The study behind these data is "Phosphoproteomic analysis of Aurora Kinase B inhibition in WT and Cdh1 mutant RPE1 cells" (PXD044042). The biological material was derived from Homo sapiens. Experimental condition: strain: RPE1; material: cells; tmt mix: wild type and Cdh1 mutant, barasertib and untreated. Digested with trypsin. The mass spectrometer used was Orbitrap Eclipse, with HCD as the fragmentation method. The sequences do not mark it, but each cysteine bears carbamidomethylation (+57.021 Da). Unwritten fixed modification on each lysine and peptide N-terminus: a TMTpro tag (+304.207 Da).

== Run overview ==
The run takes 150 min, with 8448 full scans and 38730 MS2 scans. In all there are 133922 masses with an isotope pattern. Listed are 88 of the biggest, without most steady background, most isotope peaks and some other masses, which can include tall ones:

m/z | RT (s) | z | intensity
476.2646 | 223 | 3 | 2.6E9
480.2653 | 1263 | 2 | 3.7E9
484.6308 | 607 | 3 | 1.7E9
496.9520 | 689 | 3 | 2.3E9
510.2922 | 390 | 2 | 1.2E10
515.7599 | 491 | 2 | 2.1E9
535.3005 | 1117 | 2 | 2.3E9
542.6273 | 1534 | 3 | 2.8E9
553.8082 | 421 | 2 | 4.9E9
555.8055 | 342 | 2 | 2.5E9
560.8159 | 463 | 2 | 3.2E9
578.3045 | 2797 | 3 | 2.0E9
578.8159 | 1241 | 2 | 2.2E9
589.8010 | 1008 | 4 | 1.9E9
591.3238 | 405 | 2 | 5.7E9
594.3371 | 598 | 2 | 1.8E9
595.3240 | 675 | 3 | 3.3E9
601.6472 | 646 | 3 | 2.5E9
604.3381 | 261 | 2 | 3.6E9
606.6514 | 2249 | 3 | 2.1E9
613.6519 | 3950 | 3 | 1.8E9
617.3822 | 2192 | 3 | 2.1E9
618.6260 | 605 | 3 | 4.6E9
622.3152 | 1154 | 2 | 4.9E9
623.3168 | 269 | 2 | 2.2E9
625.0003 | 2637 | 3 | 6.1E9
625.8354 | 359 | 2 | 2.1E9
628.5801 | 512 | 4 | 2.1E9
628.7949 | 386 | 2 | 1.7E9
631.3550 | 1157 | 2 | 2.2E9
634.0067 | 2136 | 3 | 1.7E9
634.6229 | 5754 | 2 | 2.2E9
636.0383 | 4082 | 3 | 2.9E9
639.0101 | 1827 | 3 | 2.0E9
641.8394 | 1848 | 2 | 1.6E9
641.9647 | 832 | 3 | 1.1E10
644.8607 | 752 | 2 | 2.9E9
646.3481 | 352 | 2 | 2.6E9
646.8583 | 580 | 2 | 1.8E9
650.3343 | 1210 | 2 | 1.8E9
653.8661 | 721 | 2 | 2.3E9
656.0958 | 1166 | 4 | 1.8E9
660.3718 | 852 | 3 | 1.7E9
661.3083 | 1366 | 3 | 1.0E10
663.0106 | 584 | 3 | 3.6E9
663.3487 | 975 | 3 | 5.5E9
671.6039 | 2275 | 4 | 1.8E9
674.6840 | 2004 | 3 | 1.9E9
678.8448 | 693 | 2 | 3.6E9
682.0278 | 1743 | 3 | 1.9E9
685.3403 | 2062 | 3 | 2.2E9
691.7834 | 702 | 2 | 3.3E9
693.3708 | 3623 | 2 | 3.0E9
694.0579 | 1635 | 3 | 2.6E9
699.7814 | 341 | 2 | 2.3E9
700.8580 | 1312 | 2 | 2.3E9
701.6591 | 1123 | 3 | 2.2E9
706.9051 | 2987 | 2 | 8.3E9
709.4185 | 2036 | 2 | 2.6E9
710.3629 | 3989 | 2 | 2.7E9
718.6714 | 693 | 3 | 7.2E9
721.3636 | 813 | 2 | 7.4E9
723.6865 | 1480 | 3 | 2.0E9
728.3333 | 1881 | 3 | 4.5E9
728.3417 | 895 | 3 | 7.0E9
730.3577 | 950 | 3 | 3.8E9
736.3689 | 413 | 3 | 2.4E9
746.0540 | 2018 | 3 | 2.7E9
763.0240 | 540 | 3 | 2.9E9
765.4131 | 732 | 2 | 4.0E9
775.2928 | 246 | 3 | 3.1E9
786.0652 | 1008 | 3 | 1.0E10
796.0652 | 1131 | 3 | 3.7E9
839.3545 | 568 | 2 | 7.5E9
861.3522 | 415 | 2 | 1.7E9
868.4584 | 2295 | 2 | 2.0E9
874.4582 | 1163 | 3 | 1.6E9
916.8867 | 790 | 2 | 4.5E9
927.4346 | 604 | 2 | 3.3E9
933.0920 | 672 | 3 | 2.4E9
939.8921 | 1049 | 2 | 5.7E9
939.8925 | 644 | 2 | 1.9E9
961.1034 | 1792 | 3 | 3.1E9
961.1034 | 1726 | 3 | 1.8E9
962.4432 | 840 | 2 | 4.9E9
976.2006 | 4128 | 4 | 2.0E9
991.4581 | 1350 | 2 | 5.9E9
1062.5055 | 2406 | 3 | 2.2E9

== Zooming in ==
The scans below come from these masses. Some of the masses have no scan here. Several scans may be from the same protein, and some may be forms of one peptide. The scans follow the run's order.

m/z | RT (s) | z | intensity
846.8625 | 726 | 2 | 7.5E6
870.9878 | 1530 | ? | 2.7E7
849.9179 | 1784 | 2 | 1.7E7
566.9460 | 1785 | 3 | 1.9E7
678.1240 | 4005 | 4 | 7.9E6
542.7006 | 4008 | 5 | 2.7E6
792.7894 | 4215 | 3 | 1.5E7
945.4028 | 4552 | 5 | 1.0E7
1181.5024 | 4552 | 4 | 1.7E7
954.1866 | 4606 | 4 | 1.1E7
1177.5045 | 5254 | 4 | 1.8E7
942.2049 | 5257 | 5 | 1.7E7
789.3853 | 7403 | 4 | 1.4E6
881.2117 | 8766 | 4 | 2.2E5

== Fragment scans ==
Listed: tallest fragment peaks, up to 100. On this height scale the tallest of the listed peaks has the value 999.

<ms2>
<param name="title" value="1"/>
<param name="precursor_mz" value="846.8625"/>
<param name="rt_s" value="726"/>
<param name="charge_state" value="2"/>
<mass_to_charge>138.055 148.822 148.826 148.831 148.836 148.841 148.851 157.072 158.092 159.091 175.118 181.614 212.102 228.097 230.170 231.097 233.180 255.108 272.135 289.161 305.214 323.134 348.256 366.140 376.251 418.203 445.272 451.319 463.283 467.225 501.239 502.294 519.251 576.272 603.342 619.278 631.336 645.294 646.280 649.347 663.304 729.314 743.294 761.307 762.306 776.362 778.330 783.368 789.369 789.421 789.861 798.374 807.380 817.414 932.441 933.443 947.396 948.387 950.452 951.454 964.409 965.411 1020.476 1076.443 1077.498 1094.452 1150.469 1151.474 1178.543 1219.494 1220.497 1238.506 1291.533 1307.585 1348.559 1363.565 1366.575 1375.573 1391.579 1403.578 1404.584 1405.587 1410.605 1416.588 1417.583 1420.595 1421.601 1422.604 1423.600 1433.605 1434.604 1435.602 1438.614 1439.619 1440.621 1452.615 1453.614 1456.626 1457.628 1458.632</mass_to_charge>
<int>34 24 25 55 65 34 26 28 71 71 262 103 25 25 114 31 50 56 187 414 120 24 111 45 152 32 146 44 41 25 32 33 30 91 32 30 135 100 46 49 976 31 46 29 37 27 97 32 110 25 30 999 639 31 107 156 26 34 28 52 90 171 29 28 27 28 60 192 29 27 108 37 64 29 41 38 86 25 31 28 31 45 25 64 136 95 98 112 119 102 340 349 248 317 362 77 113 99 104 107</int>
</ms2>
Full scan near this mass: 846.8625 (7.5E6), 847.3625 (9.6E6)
Sequences that fit:
  AS[+79.9663]GEWDSGTENR, probability 99%
From: SH3 domain-containing protein 19 (SH3D19, Q5HYK7)
Explained peaks: y1-NH3 = 158.092, Imm-W = 159.091, y1 = 175.118, y2-NH3 = 272.135, y2 = 289.161, intact tag = 305.214, a1 = 348.256, b1 = 376.251, y3 = 418.203, b2-H3PO4 = 445.272, y4-H2O = 501.239, b3-H3PO4 = 502.294, y4 = 519.251, y5 = 576.272, b4-H3PO4 = 631.336, y6-H2O = 645.294, y6-NH3 = 646.280, y6 = 663.304, b4 = 729.314, y7-NH3 = 761.307, y7 = 778.330, b5-H3PO4 = 817.414, b6-H3PO4 = 932.441, y8 = 964.409, y10 = 1150.469, y11-H3PO4 = 1219.494

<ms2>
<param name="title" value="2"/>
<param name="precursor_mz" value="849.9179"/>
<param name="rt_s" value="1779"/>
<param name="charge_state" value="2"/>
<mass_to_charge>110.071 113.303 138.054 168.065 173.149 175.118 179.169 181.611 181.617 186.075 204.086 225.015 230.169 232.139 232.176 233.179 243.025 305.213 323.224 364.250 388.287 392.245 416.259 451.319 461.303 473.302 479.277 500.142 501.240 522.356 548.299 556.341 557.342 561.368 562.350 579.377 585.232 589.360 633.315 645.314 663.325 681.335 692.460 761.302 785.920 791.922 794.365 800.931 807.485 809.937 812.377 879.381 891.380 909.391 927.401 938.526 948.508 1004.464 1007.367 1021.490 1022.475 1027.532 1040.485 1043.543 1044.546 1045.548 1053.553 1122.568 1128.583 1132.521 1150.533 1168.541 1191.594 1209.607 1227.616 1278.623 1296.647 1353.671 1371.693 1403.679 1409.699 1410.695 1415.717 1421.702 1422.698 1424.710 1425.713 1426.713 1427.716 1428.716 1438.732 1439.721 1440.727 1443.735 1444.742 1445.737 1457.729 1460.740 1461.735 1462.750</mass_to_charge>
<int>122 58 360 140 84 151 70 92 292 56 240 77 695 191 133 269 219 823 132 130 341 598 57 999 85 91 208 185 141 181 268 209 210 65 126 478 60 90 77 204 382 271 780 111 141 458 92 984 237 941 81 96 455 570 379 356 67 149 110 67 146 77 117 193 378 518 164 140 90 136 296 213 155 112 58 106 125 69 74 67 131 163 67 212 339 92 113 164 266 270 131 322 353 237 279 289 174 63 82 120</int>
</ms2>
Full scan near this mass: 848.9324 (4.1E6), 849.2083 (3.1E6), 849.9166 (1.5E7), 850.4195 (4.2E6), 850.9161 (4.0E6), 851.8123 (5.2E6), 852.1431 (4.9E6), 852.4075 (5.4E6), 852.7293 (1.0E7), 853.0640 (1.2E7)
Sequences that fit:
  SSS[+79.9663]DMDLQK, probability 98%
From: SH3 domain-containing protein 19 (SH3D19, Q5HYK7)
Explained peaks: intact tag = 305.213, a1 = 364.250, b1 = 392.245, y1 = 451.319, b2 = 479.277, b3-H3PO4 = 548.299, y2-H2O = 561.368, y2-NH3 = 562.350, y2 = 579.377, b4-H3PO4 = 663.325, y3 = 692.460, b4 = 761.302, b5-H3PO4 = 794.365, precursor-H3PO4^2+ = 800.931, y4 = 807.485, b6-H3PO4 = 909.391, y5 = 938.526, b6 = 1007.367, b7-H3PO4 = 1022.475, y6 = 1053.553, y7-H3PO4 = 1122.568, b8-H3PO4 = 1150.533, y8-H3PO4 = 1209.607

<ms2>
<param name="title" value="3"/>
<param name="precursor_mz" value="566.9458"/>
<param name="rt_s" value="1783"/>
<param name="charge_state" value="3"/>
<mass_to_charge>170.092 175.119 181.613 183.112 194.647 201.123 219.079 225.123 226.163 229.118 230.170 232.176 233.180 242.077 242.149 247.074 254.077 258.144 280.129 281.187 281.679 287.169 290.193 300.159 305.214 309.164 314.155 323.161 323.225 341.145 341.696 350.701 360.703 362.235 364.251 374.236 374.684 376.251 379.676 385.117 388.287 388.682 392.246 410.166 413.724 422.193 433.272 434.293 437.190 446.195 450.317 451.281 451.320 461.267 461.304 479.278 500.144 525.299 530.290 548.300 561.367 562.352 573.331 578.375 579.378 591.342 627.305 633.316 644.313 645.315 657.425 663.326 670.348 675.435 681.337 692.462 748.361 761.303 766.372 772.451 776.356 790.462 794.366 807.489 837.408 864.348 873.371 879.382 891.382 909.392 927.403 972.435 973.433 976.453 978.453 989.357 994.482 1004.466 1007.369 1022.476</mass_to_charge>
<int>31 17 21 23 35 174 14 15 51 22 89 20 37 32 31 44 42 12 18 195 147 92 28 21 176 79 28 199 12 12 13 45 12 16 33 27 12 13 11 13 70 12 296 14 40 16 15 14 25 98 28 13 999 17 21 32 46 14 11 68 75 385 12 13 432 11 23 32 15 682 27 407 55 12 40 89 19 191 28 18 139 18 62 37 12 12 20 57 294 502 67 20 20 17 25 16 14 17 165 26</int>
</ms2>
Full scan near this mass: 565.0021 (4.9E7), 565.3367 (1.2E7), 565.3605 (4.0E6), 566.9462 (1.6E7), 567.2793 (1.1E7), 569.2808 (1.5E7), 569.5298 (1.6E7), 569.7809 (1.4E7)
The same neutral mass as scan 2, at another charge and at about the same time. Recurring here: scan 2's b1, b2, b4, b6, y1, y2, y3 and y4.
Sequences that fit:
  SSS[+79.9663]DMDLQK, probability 95%
From: SH3 domain-containing protein 19 (SH3D19, Q5HYK7)
Explained peaks: int. DL-CO = 201.123, int. DM-CO = 219.079, y1^2+ = 226.163, int. DL = 229.118, int. LQ = 242.149, int. DM = 247.074, y2-NH3^2+ = 281.679, y2^2+ = 290.193, intact tag = 305.214, a1 = 364.251, b1 = 392.246, y1-NH3 = 434.293, a2 = 451.281, y1 = 451.320, b2-H2O = 461.267, b2 = 479.278, b3-H3PO4 = 548.300, y2-H2O = 561.367, y2-NH3 = 562.352, y2 = 579.378, b4-H3PO4 = 663.326, y3-NH3 = 675.435, y3 = 692.462, b4 = 761.303, y4-NH3 = 790.462, b5-H3PO4 = 794.366, y4 = 807.489, b6-H3PO4 = 909.392, b6-H2O = 989.357, b6 = 1007.369, b7-H3PO4 = 1022.476

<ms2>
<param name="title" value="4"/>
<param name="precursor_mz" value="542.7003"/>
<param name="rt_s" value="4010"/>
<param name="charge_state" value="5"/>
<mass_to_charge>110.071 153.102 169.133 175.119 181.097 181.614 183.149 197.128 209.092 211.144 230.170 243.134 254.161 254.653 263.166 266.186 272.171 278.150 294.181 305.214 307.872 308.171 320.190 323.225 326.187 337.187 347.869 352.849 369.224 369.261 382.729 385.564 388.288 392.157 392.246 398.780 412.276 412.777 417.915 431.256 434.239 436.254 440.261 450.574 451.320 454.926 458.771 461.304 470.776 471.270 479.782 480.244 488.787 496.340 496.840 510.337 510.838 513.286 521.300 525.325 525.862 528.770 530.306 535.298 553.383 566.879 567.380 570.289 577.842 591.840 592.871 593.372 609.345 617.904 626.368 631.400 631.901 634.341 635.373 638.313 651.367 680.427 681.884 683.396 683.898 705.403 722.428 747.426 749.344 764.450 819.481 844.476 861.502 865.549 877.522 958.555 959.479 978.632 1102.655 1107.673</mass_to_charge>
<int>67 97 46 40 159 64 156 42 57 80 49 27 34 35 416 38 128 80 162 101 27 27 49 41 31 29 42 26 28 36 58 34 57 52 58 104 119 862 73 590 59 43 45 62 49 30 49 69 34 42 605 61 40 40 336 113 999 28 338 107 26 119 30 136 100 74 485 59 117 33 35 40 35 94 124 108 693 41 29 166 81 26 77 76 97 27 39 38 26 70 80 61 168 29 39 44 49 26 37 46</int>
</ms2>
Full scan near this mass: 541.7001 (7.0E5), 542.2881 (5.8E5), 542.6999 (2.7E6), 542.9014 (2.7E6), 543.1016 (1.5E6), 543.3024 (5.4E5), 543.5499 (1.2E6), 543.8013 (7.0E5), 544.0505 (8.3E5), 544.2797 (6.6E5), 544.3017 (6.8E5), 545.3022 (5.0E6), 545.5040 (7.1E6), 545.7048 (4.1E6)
Sequences that fit:
  SKPVLEPLT[+79.9663]PPLGS[+79.9663]PRPR, probability 99%
From: Pleckstrin homology domain-containing family G member 2 (PLEKHG2, Q9H7P9)
Explained peaks: int. PV-CO = 169.133, y1 = 175.119, int. PL-CO = 183.149, int. PV = 197.128, int. PL = 211.144, int. LE = 243.134, y2-H2O = 254.161, y4-NH3^2+ = 254.653, y4^2+ = 263.166, y2 = 272.171, intact tag = 305.214, y6-H3PO4^2+ = 326.187, y9^3+ = 352.849, y7-H3PO4^2+ = 382.729, int. PLT[+79.9663] = 392.157, b1 = 392.246, b2^2+ = 412.777, y8-H3PO4^2+ = 431.256, b3^2+ = 461.304, y9-H3PO4^2+ = 479.782, y8^2+ = 480.244, b4^2+ = 510.838, y4 = 525.325, y9^2+ = 528.770, b5^2+ = 567.380, y10-H3PO4^2+ = 570.289, b6^2+ = 631.901, y6-H3PO4 = 651.367, b7^2+ = 680.427, y6 = 749.344, y7-H3PO4 = 764.450, y8-H3PO4 = 861.502, y9-H3PO4 = 958.555, y8 = 959.479

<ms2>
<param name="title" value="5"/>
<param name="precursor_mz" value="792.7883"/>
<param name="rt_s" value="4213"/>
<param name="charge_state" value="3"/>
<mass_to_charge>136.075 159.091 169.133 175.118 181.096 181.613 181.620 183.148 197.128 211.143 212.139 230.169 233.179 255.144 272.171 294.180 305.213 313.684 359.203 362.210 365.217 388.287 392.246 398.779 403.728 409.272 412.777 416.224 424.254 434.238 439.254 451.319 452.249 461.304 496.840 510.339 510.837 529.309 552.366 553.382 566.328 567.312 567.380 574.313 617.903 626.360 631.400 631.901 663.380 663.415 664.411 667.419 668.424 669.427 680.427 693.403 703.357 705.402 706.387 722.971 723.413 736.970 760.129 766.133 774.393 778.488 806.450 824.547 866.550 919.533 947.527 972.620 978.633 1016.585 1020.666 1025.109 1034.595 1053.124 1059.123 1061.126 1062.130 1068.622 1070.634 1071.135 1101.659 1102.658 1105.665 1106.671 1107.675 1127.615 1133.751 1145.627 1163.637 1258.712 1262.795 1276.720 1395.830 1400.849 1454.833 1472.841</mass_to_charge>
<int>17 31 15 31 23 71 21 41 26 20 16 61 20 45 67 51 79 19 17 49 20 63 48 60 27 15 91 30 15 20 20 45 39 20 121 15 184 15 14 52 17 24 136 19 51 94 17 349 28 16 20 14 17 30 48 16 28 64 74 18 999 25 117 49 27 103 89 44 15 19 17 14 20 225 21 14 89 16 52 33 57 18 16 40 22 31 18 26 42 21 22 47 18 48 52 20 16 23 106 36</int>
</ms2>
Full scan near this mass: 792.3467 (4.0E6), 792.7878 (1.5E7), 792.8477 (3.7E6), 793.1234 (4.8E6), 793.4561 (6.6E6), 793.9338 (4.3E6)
Against scan 4, this peptide measures about 333.12 Da lighter. The peaks in common include scan 4's b2^2+, b3^2+, b4^2+, b5^2+, b6^2+, b7^2+, y1 and y2. Moved by the same mass, divided by the ion's charge: scan 4's y6 to 416.224 (y4 here), y8 to 626.360 (y6 here), y8^2+ to 313.684 (y6^2+ here), y9^2+ to 362.210 (y7^2+ here).
Sequences that fit:
  SKPVLEPLT[+79.9663]PPLGSPR, probability 99%
From: Pleckstrin homology domain-containing family G member 2 (PLEKHG2, Q9H7P9)
Explained peaks: int. PV-CO = 169.133, y1 = 175.118, int. PL-CO = 183.148, int. PV = 197.128, int. PL = 211.143, y2-NH3 = 255.144, y2 = 272.171, intact tag = 305.213, y6^2+ = 313.684, y3 = 359.203, y7^2+ = 362.210, int. PPLG = 365.217, b1 = 392.246, y8-H3PO4^2+ = 403.728, b2^2+ = 412.777, y4 = 416.224, int. PVLE = 439.254, int. PPLGS = 452.249, b3^2+ = 461.304, b4^2+ = 510.837, y5 = 529.309, b5^2+ = 567.380, y6 = 626.360, b6^2+ = 631.901, b7^2+ = 680.427, y7-H2O = 705.402, y7-NH3 = 706.387, y7 = 723.413, b8^2+ = 736.970, precursor-H3PO4^3+ = 760.129, b9-H3PO4^2+ = 778.488, y8-H3PO4 = 806.450, b2 = 824.547, y9-H3PO4 = 919.533, y10-H3PO4 = 1016.585, b4 = 1020.666, b5 = 1133.751, y11-H3PO4 = 1145.627, y12-H3PO4 = 1258.712, b6 = 1262.795, y14-H3PO4 = 1454.833

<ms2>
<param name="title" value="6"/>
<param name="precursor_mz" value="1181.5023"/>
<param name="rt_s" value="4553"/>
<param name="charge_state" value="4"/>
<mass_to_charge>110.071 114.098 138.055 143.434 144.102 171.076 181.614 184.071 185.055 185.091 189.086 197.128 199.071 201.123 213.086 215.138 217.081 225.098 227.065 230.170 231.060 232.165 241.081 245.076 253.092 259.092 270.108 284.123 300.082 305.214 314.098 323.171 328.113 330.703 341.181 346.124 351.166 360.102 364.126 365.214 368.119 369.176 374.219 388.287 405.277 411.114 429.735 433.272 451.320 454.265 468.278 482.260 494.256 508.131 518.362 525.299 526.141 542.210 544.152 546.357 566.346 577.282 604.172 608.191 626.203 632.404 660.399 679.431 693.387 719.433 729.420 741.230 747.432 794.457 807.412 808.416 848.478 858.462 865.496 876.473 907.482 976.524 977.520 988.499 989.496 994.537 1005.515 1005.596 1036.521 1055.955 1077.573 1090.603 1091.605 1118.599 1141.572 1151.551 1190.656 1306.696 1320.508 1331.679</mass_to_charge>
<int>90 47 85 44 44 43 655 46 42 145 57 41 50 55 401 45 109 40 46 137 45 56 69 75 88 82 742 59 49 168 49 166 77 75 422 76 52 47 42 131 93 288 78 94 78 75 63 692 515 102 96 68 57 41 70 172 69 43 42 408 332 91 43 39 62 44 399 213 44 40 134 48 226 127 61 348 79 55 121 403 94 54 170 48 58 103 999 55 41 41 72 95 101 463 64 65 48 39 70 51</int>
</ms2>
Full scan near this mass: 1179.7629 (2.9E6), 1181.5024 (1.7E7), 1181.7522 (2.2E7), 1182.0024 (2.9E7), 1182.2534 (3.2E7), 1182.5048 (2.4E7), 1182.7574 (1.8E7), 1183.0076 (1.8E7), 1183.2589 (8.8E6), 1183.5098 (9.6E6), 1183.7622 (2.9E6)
Sequences that fit:
  QLNSEELPDGVLES[+79.9663]DDDEDEDDEEDHDIM[+15.9949]EADLDK, probability 90%
From: LisH domain-containing protein ARMC9 (ARMC9, Q7Z3E5)
Explained peaks: Imm-H = 110.071, int. PD-CO = 185.091, int. SE-CO = 189.086, int. SE-H2O = 199.071, int. PD = 213.086, int. SE = 217.081, int. DH-CO = 225.098, int. DE-H2O = 227.065, int. DD = 231.060, int. EE-H2O = 241.081, int. DE = 245.076, int. DH = 253.092, int. EE = 259.092, int. PDG = 270.108, intact tag = 305.214, int. SEE-H2O = 328.113, int. SEE = 346.124, int. DDE = 360.102, int. DHD = 368.119, int. PDGV = 369.176, a1 = 405.277, b1 = 433.272, y1 = 451.320, int. PDGVL = 482.260, a2 = 518.362, b2 = 546.357, y2 = 566.346, a3 = 632.404, b3 = 660.399, y3 = 679.431, a4 = 719.433, b4-H2O = 729.420, b4 = 747.432, y4 = 794.457, a5 = 848.478, b5-H2O = 858.462, y5 = 865.496, b5 = 876.473, y6-H2O = 976.524, a6 = 977.520, y6 = 994.537, b6 = 1005.515, y7-CH4SO = 1077.573, a7 = 1090.603, a7 isotope = 1091.605, b7 = 1118.599, y7 = 1141.572, y8-CH4SO = 1190.656

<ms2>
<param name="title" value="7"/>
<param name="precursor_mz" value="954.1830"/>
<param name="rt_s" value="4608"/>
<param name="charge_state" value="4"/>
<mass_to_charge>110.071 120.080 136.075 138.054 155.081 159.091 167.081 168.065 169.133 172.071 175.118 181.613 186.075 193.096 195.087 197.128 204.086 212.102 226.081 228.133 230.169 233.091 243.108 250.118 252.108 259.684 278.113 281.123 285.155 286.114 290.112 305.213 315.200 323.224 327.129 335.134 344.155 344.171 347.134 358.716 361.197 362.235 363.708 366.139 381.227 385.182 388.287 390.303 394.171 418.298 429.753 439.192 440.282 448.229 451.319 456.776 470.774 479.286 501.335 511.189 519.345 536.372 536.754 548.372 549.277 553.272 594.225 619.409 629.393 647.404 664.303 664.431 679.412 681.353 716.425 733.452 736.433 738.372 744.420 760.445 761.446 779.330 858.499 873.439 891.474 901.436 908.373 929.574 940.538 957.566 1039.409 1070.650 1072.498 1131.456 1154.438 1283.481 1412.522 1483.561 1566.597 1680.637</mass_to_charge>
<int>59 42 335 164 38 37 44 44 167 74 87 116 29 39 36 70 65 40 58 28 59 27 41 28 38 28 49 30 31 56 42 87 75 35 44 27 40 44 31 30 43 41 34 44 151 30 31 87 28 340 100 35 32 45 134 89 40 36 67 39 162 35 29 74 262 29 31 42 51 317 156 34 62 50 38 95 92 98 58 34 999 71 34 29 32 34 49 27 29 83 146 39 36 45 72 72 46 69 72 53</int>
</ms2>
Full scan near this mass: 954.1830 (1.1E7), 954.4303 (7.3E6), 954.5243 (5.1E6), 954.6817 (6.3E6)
Sequences that fit: unknown

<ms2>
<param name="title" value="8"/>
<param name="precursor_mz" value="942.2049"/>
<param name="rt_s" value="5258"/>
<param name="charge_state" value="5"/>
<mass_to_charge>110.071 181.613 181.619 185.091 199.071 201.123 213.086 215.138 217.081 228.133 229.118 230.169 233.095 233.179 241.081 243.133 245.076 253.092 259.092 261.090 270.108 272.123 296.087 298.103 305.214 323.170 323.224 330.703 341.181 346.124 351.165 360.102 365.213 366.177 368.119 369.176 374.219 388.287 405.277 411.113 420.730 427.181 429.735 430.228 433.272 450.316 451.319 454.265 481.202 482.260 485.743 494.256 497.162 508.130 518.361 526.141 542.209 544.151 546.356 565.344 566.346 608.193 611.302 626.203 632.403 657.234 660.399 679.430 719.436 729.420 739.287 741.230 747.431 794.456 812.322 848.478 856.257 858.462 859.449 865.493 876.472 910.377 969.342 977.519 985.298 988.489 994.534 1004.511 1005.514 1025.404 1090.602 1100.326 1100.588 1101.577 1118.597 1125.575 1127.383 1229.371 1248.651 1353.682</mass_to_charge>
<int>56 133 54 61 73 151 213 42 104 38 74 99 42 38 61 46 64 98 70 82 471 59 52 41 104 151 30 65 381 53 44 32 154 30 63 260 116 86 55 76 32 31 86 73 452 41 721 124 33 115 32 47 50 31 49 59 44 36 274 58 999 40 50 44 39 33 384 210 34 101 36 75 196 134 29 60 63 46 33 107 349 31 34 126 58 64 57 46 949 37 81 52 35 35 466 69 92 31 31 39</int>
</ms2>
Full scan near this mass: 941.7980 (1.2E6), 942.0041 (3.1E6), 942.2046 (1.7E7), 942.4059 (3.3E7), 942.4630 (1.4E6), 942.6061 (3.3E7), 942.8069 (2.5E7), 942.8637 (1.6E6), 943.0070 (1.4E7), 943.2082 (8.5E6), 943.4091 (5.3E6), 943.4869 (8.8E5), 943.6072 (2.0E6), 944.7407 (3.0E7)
Relative to scan 6, this peptide measures about 15.99 Da lighter. Shared peaks include scan 6's b6, b7, y1, y2, y3, y4, y5 and y6. Moved by the same mass: scan 6's y7 to 1125.575.
Sequences that fit:
  QLNSEELPDGVLES[+79.9663]DDDEDEDDEEDHDIMEADLDK, probability 90%
From: LisH domain-containing protein ARMC9 (ARMC9, Q7Z3E5)
Explained peaks: Imm-H = 110.071, int. PD-CO = 185.091, int. SE-H2O = 199.071, int. DI-CO = 201.123, int. PD = 213.086, int. EL-CO = 215.138, int. SE = 217.081, int. LN = 228.133, int. DI = 229.118, int. ME-CO = 233.095, int. EE-H2O = 241.081, int. EL = 243.133, int. DE = 245.076, int. DH = 253.092, int. EE = 259.092, int. ME = 261.090, int. PDG = 270.108, int. DGV = 272.123, intact tag = 305.214, int. SEE = 346.124, int. DDE = 360.102, int. HDI = 366.177, int. DHD = 368.119, int. PDGV = 369.176, a1 = 405.277, b1 = 433.272, y1 = 451.319, int. DHDI = 481.202, int. PDGVL = 482.260, int. EDHD = 497.162, a2 = 518.361, b2 = 546.356, y2 = 566.346, int. PDGVLE = 611.302, a3 = 632.403, b3 = 660.399, y3 = 679.430, a4 = 719.436, b4-H2O = 729.420, b4 = 747.431, y4 = 794.456, a5 = 848.478, b5-H2O = 858.462, b5-NH3 = 859.449, y5 = 865.493, b5 = 876.472, a6 = 977.519, b6-NH3 = 988.489, y6 = 994.534, b6 = 1005.514, a7 = 1090.602, b7-H2O = 1100.588, b7-NH3 = 1101.577, b7 = 1118.597, y7 = 1125.575, y9 = 1353.682

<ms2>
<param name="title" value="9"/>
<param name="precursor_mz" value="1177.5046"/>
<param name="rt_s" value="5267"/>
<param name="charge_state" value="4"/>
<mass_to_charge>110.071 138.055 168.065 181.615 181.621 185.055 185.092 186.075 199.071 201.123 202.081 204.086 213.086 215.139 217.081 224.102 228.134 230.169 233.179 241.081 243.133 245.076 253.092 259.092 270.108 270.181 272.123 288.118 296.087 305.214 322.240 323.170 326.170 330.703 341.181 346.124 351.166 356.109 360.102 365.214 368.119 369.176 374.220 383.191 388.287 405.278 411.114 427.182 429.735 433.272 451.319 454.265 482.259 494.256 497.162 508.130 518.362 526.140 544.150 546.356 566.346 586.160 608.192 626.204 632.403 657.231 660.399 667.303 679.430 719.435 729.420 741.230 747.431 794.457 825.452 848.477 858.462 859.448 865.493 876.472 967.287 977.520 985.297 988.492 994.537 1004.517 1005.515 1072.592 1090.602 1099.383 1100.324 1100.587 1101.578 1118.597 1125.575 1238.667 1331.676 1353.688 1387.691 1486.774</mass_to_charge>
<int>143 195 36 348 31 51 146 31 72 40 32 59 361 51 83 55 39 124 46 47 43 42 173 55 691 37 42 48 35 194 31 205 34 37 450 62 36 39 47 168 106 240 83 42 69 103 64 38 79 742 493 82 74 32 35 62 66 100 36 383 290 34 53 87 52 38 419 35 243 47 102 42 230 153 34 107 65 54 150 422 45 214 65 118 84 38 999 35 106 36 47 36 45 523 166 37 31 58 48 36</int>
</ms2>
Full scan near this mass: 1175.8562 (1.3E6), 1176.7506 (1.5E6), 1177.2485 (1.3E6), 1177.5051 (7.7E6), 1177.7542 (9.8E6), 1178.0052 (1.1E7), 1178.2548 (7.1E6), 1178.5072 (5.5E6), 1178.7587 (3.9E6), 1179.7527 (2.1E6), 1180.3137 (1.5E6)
Same neutral mass as scan 8, at another charge and at about the same time. Recurring here: that scan's y1, y2, y3, y4, y5, y6, y7 and y9.
Sequences that fit:
  QLNSEELPDGVLES[+79.9663]DDDEDEDDEEDHDIMEADLDK, probability 99%
From: LisH domain-containing protein ARMC9 (ARMC9, Q7Z3E5)
Explained peaks: Imm-H = 110.071, int. PD-CO = 185.092, int. SE-H2O = 199.071, int. NS = 202.081, int. PD = 213.086, int. EL-CO = 215.139, int. SE = 217.081, int. LN = 228.134, int. EE-H2O = 241.081, int. EL = 243.133, int. DE = 245.076, int. DH = 253.092, int. EE = 259.092, int. PDG = 270.108, int. GVL = 270.181, int. DGV = 272.123, intact tag = 305.214, int. LPD = 326.170, int. SEE = 346.124, int. DDE = 360.102, int. DHD = 368.119, int. PDGV = 369.176, int. LPDG = 383.191, a1 = 405.278, b1 = 433.272, y1 = 451.319, int. PDGVL = 482.259, int. EDHD = 497.162, a2 = 518.362, b2 = 546.356, y2 = 566.346, a3 = 632.403, b3 = 660.399, y3 = 679.430, a4 = 719.435, b4-H2O = 729.420, b4 = 747.431, y4 = 794.457, a5 = 848.477, b5-H2O = 858.462, b5-NH3 = 859.448, y5 = 865.493, b5 = 876.472, a6 = 977.520, b6-NH3 = 988.492, y6 = 994.537, b6 = 1005.515, a7 = 1090.602, b7-H2O = 1100.587, b7-NH3 = 1101.578, b7 = 1118.597, y7 = 1125.575, y8 = 1238.667, y9 = 1353.688, b10 = 1387.691, b11 = 1486.774

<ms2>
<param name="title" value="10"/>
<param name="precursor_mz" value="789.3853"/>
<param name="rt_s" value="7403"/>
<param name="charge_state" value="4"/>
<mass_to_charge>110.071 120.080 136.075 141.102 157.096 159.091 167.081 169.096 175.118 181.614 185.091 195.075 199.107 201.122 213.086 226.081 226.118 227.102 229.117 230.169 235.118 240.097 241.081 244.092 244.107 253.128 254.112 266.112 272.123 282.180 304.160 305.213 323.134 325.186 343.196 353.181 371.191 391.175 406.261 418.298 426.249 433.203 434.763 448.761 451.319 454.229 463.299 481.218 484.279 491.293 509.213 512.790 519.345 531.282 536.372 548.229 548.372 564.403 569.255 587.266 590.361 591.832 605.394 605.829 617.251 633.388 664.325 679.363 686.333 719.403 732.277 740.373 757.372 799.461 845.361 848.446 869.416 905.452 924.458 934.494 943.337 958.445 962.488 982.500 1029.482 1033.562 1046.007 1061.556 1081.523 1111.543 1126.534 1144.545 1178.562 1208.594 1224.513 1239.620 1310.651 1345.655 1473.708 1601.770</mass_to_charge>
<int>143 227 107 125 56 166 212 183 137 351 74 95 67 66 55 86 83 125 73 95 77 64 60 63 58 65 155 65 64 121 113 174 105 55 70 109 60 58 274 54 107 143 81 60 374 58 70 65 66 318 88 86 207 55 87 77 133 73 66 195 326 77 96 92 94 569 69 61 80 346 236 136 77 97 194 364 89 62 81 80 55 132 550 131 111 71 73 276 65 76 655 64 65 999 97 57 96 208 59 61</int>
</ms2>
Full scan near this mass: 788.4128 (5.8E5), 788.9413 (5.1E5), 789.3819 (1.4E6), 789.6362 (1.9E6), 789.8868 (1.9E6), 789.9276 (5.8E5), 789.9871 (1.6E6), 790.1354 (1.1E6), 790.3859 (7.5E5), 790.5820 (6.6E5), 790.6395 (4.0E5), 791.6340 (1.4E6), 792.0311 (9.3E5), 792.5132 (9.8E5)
Sequences that fit:
  WVEENVPSSVTDVALPALLDS[+79.9663]DEER, probability 99%
From: Transmembrane protein 87A (TMEM87A, Q8NBN3)
Explained peaks: Imm-W = 159.091, y1 = 175.118, int. PSS-H2O = 254.112, int. PSS = 272.123, int. ALP = 282.180, y2 = 304.160, intact tag = 305.213, int. VPSS = 371.191, y3 = 433.203, a1 = 463.299, b1 = 491.293, y4 = 548.229, int. PSSVTD = 587.266, b2 = 590.361, y5-H3PO4 = 617.251, b3 = 719.403, y6-H3PO4 = 732.277, y7-H3PO4 = 845.361, b4 = 848.446, a5 = 934.494, y7 = 943.337, y8-H3PO4 = 958.445, b5 = 962.488, y9-H3PO4 = 1029.482, a6 = 1033.562, b6 = 1061.556, y10-H3PO4 = 1126.534, y10 = 1224.513, y11-H3PO4 = 1239.620, y12-H3PO4 = 1310.651

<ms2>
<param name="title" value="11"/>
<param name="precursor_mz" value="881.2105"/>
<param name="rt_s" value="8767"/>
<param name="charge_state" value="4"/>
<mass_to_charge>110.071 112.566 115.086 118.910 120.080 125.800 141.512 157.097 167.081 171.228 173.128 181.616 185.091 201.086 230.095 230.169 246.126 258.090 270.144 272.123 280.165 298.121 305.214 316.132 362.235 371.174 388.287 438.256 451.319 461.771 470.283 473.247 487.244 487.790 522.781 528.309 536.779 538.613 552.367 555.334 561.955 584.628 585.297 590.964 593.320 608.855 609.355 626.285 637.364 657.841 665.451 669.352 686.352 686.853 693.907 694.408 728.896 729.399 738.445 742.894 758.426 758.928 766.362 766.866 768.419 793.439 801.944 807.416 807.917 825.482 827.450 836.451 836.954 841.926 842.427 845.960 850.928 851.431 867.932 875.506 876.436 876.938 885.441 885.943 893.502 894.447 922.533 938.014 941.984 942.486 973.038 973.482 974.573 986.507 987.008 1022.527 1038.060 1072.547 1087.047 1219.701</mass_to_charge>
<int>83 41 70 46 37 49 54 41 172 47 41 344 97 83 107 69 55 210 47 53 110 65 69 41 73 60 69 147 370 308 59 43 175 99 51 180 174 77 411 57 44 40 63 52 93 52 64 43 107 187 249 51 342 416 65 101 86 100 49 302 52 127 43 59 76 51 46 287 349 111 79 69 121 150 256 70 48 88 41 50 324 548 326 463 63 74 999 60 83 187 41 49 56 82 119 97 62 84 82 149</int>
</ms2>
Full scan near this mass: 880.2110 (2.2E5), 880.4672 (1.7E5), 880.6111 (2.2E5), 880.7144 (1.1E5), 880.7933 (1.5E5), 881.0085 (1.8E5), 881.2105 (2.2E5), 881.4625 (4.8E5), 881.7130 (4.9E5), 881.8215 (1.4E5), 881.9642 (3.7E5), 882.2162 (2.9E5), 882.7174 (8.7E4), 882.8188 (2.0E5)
Sequences that fit:
  GPS[+79.9663]PLHVLEGLESSIAAEMPSIPCLTK, probability 99%
From: Pleckstrin homology domain-containing family G member 2 (PLEKHG2, Q9H7P9)
Explained peaks: Imm-H = 110.071, int. PS-CO = 157.097, int. PS-H2O = 167.081, int. PS = 185.091, int. AE = 201.086, int. PC-CO = 230.095, int. PC = 258.090, int. AAE = 272.123, int. MPS-H2O = 298.121, intact tag = 305.214, int. MPS = 316.132, b1 = 362.235, int. IPC = 371.174, b6-H3PO4^2+ = 438.256, y1 = 451.319, y5^2+ = 461.771, b6^2+ = 487.244, b7-H3PO4^2+ = 487.790, b3-H3PO4 = 528.309, b7^2+ = 536.779, y2 = 552.367, b8^2+ = 593.320, b9-H3PO4^2+ = 608.855, b9-H3PO4^2+ isotope = 609.355, b3 = 626.285, b10-H3PO4^2+ = 637.364, b9^2+ = 657.841, y3 = 665.451, b10^2+ = 686.352, b10^2+ isotope = 686.853, b11-H3PO4^2+ = 693.907, b11-H3PO4^2+ isotope = 694.408, b5-H3PO4 = 738.445, b11^2+ = 742.894, b12-H3PO4^2+ = 758.426, b13-H3PO4^2+ = 801.944, b12^2+ = 807.416, b12^2+ isotope = 807.917, y4 = 825.482, b13-H2O^2+ = 841.926, b13-H2O^2+ isotope = 842.427, b13^2+ = 850.928, b13^2+ isotope = 851.431, b6-H3PO4 = 875.506, b14-H2O^2+ = 885.441, b14-H2O^2+ isotope = 885.943, b14^2+ = 894.447, y5 = 922.533, b15-H2O^2+ = 941.984, b17-H3PO4^2+ = 973.038, b6 = 973.482, b7-H3PO4 = 974.573, b16^2+ = 986.507, b16^2+ isotope = 987.008, b7 = 1072.547, y8 = 1219.701

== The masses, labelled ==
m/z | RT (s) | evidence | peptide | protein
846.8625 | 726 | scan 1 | AS[+79.9663]GEWDSGTENR | SH3D19
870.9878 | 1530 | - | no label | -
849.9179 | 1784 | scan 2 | SSS[+79.9663]DMDLQK | SH3D19
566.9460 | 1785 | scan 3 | SSS[+79.9663]DMDLQK | SH3D19
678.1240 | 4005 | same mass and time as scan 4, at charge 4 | SKPVLEPLT[+79.9663]PPLGS[+79.9663]PRPR | PLEKHG2
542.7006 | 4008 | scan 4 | SKPVLEPLT[+79.9663]PPLGS[+79.9663]PRPR | PLEKHG2
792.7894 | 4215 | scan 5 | SKPVLEPLT[+79.9663]PPLGSPR | PLEKHG2
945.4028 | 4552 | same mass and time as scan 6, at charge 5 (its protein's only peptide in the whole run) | QLNSEELPDGVLES[+79.9663]DDDEDEDDEEDHDIM[+15.9949]EADLDK | ARMC9 (rests on one peptide)
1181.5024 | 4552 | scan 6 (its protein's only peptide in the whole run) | QLNSEELPDGVLES[+79.9663]DDDEDEDDEEDHDIM[+15.9949]EADLDK | ARMC9 (rests on one peptide)
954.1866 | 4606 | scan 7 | no label | -
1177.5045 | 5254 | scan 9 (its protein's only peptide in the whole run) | QLNSEELPDGVLES[+79.9663]DDDEDEDDEEDHDIMEADLDK | ARMC9 (rests on one peptide)
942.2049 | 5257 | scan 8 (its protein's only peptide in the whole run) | QLNSEELPDGVLES[+79.9663]DDDEDEDDEEDHDIMEADLDK | ARMC9 (rests on one peptide)
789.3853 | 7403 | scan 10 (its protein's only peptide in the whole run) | WVEENVPSSVTDVALPALLDS[+79.9663]DEER | TMEM87A (rests on one peptide)
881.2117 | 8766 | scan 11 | GPS[+79.9663]PLHVLEGLESSIAAEMPSIPCLTK | PLEKHG2

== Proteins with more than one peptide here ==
- Scans 1, 2 and 3: 2 peptides of SH3 domain-containing protein 19 (SH3D19, Q5HYK7). These scans cover residues 64-75 and 367-375 of its 790 residues.
- Scans 4, 5 and 11: 3 peptides of Pleckstrin homology domain-containing family G member 2 (PLEKHG2, Q9H7P9). These scans cover residues 437-454 and 608-634 of its 1386 residues.